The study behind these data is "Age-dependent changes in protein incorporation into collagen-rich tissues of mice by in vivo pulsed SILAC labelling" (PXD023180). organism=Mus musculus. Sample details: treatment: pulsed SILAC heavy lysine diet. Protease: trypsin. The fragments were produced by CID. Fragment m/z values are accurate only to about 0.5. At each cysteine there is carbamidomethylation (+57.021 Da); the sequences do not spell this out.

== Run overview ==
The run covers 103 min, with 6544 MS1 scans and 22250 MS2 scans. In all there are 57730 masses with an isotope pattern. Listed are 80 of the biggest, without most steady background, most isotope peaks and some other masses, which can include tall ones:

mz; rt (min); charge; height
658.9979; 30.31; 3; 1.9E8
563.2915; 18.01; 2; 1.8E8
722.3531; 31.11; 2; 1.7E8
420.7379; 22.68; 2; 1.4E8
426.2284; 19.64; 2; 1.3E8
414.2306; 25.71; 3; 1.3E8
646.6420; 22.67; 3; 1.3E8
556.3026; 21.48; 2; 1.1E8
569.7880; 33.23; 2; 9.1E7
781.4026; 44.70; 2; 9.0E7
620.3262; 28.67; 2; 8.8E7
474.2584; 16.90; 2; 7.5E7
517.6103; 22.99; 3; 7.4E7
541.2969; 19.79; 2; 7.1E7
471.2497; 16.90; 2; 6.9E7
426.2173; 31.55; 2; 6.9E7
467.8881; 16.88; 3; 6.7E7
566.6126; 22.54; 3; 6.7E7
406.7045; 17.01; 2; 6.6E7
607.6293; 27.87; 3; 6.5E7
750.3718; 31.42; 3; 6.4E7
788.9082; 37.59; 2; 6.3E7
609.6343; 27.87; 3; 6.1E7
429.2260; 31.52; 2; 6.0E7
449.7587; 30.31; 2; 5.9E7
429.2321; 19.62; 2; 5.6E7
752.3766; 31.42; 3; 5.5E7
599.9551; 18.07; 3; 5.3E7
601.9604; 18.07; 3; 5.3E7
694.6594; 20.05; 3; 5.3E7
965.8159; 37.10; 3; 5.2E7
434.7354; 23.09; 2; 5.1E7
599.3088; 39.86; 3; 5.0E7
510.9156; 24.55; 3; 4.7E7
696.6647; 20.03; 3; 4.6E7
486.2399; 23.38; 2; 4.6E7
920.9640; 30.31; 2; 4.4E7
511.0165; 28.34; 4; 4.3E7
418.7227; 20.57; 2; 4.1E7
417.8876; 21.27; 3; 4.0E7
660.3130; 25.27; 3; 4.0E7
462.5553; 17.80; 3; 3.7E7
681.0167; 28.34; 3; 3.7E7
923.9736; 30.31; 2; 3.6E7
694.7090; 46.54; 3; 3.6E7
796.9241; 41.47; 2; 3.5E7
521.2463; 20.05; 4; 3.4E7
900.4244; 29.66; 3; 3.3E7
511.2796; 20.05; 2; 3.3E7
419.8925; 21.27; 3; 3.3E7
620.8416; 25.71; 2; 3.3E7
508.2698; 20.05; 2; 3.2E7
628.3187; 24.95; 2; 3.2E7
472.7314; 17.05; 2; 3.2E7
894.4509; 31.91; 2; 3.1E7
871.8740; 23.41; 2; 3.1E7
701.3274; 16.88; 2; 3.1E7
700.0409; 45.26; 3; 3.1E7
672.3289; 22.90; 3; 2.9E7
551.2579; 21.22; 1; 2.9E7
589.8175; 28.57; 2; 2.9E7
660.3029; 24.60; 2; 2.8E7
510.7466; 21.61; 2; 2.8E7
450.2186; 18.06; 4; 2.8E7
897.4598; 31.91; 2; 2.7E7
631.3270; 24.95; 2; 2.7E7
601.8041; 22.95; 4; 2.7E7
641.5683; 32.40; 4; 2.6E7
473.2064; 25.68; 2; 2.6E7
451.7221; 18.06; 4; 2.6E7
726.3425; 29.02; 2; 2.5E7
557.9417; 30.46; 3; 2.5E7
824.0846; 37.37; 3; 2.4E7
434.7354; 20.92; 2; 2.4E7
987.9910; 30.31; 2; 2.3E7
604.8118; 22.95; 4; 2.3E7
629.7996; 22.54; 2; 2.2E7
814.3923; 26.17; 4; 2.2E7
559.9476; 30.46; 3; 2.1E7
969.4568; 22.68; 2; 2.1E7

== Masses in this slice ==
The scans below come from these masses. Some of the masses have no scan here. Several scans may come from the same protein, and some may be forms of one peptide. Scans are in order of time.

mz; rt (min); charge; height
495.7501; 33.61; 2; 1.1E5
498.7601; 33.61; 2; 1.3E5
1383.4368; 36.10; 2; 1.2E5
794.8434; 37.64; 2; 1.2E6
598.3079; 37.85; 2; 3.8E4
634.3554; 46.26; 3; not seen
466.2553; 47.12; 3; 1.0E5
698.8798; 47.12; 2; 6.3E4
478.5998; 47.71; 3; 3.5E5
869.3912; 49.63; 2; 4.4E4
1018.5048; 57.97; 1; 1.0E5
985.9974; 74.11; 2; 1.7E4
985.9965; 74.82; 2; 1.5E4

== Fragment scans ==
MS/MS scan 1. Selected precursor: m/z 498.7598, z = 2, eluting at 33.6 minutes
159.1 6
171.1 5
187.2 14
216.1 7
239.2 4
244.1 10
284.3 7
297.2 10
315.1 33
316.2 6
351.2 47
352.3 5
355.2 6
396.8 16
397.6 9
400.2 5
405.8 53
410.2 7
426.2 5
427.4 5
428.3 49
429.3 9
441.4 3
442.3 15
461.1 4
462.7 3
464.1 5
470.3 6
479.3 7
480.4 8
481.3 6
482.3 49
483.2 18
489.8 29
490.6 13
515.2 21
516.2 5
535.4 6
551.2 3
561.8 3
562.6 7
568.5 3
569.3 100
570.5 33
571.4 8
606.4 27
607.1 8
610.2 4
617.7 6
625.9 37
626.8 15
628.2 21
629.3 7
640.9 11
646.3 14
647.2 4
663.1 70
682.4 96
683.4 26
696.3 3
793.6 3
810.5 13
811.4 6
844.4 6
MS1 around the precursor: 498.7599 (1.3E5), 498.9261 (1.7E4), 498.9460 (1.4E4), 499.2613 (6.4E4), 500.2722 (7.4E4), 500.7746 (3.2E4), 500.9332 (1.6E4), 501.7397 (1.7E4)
Explained peaks:
351.2	y3
482.3	y4
569.3	y5
682.4	y6
810.5	y7
405.8	y7²⁺
441.4	y8²⁺
187.2	b2
315.1	b3
428.3	b4
515.2	b5
646.3	b6
844.4	b8
551.2	y5-H2O
396.8	y7-H2O²⁺
297.2	b3-H2O
410.2	b4-H2O
628.2	b6-H2O
159.1	a2
400.2	a4
489.8	p-H2O²⁺
352.3	y3 iso1
429.3	b4 iso1
483.2	y4 iso1
516.2	b5 iso1
570.5	y5 iso1
647.2	b6 iso1
683.4	y6 iso1
811.4	y7 iso1
Rank 1: DAQLSMPTK(+6.02)
How sure: near certain

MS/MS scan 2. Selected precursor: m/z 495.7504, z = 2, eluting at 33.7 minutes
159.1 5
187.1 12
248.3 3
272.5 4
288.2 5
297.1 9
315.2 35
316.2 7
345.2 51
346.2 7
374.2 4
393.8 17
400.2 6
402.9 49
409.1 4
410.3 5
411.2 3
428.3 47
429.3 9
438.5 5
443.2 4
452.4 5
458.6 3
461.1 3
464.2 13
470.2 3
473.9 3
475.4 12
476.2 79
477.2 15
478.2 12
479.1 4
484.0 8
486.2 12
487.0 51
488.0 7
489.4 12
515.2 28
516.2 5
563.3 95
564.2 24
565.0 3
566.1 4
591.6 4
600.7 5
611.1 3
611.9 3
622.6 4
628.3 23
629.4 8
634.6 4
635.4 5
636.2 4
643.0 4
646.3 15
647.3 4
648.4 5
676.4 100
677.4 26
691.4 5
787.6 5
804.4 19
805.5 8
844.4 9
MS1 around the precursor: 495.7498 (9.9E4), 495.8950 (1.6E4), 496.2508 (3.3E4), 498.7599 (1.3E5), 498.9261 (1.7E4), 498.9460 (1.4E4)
Compared with scan 1, this peptide measures about 6.02 Da lighter. The peaks in common include scan 1's b2, b3, b4, b5, b6 and b8. Moved by the same mass: scan 1's y3 to 345.2, y4 to 476.2, y5 to 563.3, y6 to 676.4, y7 to 804.4.
Explained peaks:
248.3	y2
345.2	y3
476.2	y4
563.3	y5
676.4	y6
804.4	y7
402.9	y7²⁺
187.1	b2
315.2	b3
428.3	b4
515.2	b5
646.3	b6
844.4	b8
393.8	y7-H2O²⁺
297.1	b3-H2O
410.3	b4-H2O
628.3	b6-H2O
159.1	a2
400.2	a4
487.0	p-H2O²⁺
429.3	b4 iso1
477.2	y4 iso1
516.2	b5 iso1
564.2	y5 iso1
629.4	b6-H2O iso1
647.3	b6 iso1
677.4	y6 iso1
805.5	y7 iso1
Rank 1: DAQLSMPTK
How sure: near certain

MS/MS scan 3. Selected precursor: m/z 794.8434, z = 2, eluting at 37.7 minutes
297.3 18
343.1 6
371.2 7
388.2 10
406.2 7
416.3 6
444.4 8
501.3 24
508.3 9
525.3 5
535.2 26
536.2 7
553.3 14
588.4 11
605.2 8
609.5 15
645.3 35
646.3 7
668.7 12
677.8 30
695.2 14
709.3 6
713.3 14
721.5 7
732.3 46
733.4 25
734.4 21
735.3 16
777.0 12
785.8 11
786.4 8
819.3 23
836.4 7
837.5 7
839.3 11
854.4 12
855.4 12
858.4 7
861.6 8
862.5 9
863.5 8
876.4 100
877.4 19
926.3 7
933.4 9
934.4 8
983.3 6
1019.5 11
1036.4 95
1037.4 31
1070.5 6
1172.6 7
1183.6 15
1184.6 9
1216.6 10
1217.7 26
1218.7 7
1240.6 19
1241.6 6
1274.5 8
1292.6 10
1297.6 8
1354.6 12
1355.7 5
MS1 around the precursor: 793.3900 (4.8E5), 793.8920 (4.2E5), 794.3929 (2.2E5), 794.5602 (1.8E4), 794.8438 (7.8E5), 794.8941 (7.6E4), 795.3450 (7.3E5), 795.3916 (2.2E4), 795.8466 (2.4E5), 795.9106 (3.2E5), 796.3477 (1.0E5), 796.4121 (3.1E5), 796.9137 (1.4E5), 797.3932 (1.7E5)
Explained peaks:
297.3	y3
444.4	y4
501.3	y5
588.4	y6
645.3	y7
732.3	y8
819.3	y9
876.4	y10
1036.4	y11
1183.6	y12
1240.6	y13
1297.6	y14
1354.6	y15
677.8	y15²⁺
721.5	y16²⁺
406.2	b5
553.3	b6
713.3	b7
1292.6	b14
858.4	y10-H2O
1019.5	y11-NH3
388.2	b5-H2O
535.2	b6-H2O
695.2	b7-H2O
839.3	b9-H2O
926.3	b10-H2O
983.3	b11-H2O
1070.5	b12-H2O
1274.5	b14-H2O
525.3	a6
785.8	p-H2O²⁺
536.2	b6-H2O iso1
646.3	y7 iso1
733.4	y8 iso1
877.4	y10 iso1
1037.4	y11 iso1
1184.6	y12 iso1
1241.6	y13 iso1
1355.7	y15 iso1
Rank 1: FSGGGFCGSSGSGFGSK(+6.02)
How sure: near certain

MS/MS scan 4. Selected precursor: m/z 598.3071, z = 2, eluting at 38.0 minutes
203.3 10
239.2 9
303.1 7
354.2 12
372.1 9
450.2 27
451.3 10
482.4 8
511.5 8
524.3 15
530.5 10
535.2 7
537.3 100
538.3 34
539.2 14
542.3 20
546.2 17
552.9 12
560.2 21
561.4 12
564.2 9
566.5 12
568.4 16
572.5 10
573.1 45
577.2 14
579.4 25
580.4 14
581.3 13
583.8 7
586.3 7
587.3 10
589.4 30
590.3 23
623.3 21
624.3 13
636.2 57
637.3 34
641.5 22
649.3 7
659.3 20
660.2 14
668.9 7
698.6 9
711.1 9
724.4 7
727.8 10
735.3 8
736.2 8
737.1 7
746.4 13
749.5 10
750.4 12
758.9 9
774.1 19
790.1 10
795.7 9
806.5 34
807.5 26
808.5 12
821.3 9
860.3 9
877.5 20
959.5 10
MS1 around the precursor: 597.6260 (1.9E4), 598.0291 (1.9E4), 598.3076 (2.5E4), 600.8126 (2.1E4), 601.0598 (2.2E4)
Explained peaks:
303.1	y2
450.2	y3
537.3	y4
636.2	y5
749.5	y6
806.5	y7
877.5	y8
511.5	y10²⁺
560.2	b7
659.3	b8
746.4	b9
372.1	b5-H2O
542.3	b7-H2O
589.4	p-H2O²⁺
451.3	y3 iso1
538.3	y4 iso1
Rank 1: SSGSAGLVSFQR
How sure: near certain

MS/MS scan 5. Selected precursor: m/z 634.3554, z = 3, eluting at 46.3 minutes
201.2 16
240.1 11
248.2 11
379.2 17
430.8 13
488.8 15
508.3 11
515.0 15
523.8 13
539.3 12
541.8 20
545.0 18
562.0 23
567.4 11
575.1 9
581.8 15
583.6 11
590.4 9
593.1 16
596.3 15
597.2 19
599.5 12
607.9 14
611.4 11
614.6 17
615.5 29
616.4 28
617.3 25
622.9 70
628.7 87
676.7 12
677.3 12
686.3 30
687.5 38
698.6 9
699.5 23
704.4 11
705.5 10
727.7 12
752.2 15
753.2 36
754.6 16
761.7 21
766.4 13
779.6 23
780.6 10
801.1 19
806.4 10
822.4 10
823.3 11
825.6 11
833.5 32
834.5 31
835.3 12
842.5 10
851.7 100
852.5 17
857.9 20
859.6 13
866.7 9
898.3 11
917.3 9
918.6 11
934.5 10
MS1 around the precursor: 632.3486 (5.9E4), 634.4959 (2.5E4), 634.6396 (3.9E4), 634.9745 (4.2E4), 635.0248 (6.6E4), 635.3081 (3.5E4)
Explained peaks:
615.5	y5
686.3	y6
833.5	y7
541.8	y9²⁺
934.5	b8
687.5	b12²⁺
240.1	b2-H2O
628.7	p-H2O³⁺
Rank 1: EQIK(+6.02)SLNDK(+6.02)FASFIDK(+6.02)
How sure: near certain

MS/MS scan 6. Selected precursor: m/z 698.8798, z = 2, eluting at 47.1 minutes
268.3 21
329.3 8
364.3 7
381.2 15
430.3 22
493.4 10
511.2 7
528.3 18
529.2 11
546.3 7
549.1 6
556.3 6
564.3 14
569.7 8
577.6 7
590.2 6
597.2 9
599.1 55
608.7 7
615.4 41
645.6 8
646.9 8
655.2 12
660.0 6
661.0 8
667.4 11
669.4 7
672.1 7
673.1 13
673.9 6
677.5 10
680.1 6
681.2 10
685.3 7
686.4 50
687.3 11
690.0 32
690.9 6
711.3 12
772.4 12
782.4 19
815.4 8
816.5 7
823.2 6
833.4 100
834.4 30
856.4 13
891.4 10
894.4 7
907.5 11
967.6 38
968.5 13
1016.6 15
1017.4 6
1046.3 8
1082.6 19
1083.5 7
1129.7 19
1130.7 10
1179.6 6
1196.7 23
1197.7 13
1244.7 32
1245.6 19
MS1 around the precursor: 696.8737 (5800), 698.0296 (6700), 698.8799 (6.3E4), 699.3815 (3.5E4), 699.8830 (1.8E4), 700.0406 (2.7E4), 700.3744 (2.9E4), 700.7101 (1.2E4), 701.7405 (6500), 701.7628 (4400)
Relative to scan 5, this peptide measures about 504.30 Da lighter. The peaks in common include that scan's y5, y6 and y7. Moved by the same mass: that scan's b8 to 430.3 (b4 here).
Explained peaks:
268.3	y2
381.2	y3
528.3	y4
615.4	y5
686.4	y6
833.4	y7
967.6	y8
1082.6	y9
1196.7	y10
599.1	y10²⁺
430.3	b4
564.3	b5
711.3	b6
782.4	b7
1016.6	b9
1129.7	b10
1244.7	b11
364.3	y3-NH3
669.4	y6-NH3
815.4	y7-H2O
1179.6	y10-NH3
546.3	b5-H2O
690.0	p-H2O²⁺
687.3	y6 iso1
834.4	y7 iso1
968.5	y8 iso1
1017.4	b9 iso1
1083.5	y9 iso1
1130.7	b10 iso1
1197.7	y10 iso1
1245.6	b11 iso1
Rank 1: SLNDK(+6.02)FASFIDK(+6.02)
How sure: near certain

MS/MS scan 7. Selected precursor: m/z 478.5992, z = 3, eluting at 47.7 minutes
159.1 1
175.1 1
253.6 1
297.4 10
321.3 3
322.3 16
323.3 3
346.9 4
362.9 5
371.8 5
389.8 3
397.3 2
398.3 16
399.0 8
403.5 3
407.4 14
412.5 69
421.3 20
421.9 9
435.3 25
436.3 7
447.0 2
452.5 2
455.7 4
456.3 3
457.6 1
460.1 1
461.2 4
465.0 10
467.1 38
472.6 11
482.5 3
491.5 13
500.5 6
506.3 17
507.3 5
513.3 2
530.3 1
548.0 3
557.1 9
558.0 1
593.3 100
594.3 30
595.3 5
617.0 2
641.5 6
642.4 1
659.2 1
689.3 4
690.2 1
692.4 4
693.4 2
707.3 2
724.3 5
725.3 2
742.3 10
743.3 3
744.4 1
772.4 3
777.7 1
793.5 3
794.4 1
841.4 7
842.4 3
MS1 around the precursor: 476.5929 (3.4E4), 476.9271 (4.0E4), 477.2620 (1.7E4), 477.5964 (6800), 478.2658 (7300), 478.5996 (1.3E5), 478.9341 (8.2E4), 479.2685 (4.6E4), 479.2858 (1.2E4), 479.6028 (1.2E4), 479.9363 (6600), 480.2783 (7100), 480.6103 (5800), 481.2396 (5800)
Explained peaks: none
Rank 1: no reliable match

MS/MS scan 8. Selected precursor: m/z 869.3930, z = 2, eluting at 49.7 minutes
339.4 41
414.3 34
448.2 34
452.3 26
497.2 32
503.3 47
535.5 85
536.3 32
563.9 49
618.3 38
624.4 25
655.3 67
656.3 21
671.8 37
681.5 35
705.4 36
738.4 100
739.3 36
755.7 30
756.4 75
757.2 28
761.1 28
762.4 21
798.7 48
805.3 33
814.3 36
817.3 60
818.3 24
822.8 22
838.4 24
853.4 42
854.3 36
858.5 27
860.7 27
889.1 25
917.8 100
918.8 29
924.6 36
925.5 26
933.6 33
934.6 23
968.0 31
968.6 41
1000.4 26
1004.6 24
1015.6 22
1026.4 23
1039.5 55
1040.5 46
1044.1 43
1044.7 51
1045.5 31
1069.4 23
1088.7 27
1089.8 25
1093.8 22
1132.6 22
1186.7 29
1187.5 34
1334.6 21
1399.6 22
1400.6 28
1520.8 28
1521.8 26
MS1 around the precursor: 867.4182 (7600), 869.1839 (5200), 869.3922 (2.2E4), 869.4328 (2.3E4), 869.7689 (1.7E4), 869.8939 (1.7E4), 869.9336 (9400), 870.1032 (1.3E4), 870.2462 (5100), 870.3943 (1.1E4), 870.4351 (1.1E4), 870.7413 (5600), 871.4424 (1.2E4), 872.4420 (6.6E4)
Explained peaks:
339.4	y3
452.3	y4
624.4	y6
681.5	y7
738.4	y8
853.4	y9
924.6	y10
1039.5	y11
1186.7	y12
798.7	y15²⁺
814.3	b7
1000.4	b9
1399.6	b14
860.7	p-H2O²⁺
739.3	y8 iso1
925.5	y10 iso1
1040.5	y11 iso1
Rank 1: AAFDM(+15.99)FDADGGGDISVK(+6.02)
How sure: near certain

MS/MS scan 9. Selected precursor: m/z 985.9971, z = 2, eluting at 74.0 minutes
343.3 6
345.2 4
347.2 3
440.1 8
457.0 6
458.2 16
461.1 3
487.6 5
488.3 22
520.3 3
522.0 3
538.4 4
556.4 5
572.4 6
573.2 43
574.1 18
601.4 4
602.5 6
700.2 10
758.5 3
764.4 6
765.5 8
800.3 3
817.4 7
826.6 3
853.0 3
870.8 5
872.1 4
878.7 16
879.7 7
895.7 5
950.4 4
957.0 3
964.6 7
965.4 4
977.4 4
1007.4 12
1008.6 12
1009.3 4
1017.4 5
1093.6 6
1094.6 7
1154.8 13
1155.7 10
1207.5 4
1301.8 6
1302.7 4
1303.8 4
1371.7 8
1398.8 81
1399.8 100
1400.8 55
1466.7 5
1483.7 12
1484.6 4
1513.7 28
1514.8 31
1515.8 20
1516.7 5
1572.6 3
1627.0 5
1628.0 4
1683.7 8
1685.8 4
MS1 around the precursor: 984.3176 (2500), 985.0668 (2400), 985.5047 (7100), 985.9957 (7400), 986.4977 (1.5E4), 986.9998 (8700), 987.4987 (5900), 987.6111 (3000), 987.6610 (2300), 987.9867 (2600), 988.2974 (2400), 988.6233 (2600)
Explained peaks:
488.3	y4
601.4	y5
764.4	y6
878.7	y7
1007.4	y8
1154.8	y9
1301.8	y10
1398.8	y11
700.2	y11²⁺
1513.7	y12
1627.0	y13
345.2	b3
458.2	b4
573.2	b5
817.4	b7
964.6	b8
1093.6	b9
1207.5	b10
1483.7	b12
1683.7	b14
440.1	b4-H2O
556.4	b5-NH3
800.3	b7-NH3
1466.7	b12-NH3
574.1	b5 iso1
879.7	y7 iso1
965.4	b8 iso1
1155.7	y9 iso1
1302.7	y10 iso1
1484.6	b12 iso1
1514.8	y12 iso1
1628.0	y13 iso1
Rank 1: TQ(+0.98)NLDPFFENYISILR
How sure: very likely
Other candidates: TQN(+0.98)LDPFFENYISILR (long shot)
The peaks do not settle the modification site.

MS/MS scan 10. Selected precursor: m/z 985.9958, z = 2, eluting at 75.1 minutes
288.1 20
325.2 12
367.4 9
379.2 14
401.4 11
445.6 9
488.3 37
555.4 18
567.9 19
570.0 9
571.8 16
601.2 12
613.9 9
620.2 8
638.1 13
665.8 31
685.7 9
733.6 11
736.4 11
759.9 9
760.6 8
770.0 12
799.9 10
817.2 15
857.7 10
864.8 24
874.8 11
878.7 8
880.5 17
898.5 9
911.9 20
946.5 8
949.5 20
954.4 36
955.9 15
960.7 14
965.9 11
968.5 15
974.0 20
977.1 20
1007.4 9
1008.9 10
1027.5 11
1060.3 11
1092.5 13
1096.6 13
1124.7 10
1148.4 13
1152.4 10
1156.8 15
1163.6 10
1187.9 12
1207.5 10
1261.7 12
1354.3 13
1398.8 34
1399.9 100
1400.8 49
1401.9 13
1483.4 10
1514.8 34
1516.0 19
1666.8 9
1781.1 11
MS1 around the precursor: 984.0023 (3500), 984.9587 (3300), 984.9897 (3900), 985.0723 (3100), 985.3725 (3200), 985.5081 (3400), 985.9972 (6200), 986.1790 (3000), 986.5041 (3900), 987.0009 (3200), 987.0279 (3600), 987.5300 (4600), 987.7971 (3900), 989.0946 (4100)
Same precursor as scan 9. A modification may sit on another residue here, which would move the fragments between the two sites. Recurring here: that scan's b10, y4 and y5.
Explained peaks:
288.1	y2
401.4	y3
488.3	y4
601.2	y5
1399.9	y11
1514.8	y12
1092.5	b9
1207.5	b10
555.4	b5-NH3
946.5	b8-NH3
1666.8	b14-NH3
977.1	p-H2O²⁺
1400.8	y11 iso1
1516.0	y12 iso1
Rank 1: TQNLDPFFEN(+0.98)YISILR
How sure: toss-up
Other candidates: TQN(+0.98)LDPFFENYISILR (long shot); TQ(+0.98)NLDPFFENYISILR (long shot)
The peaks do not settle the modification site.

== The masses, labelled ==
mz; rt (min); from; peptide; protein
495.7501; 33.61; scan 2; DAQLSMPTK; Col5a1
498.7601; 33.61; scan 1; DAQLSMPTK(+6.02); Col5a1
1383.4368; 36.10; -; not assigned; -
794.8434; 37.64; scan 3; FSGGGFCGSSGSGFGSK(+6.02); Krt1 (or a close relative)
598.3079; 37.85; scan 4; SSGSAGLVSFQR; Krt1 (or a close relative)
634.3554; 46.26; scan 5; EQIK(+6.02)SLNDK(+6.02)FASFIDK(+6.02); Krt1 (or a close relative)
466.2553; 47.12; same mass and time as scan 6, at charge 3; SLNDK(+6.02)FASFIDK(+6.02); Krt1 (or a close relative)
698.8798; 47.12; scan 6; SLNDK(+6.02)FASFIDK(+6.02); Krt1 (or a close relative)
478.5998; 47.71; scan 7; not assigned; -
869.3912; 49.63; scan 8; AAFDM(+15.99)FDADGGGDISVK(+6.02); Tnnc2
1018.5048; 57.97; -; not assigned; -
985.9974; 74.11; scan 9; TQ(+0.98)NLDPFFENYISILR (site uncertain); Krt1 (or a close relative)
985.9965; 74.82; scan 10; TQNLDPFFEN(+0.98)YISILR (uncertain); Krt1 (or a close relative), if the peptide is right

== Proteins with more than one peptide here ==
- Scans 3, 4, 5, 6 and 9: 5 peptides of Keratin, type II cytoskeletal 1 (Krt1, P04104). These scans cover residues 21-32, 50-66, 190-205 and 232-247 of its 637 residues. Scan 10 may belong here too.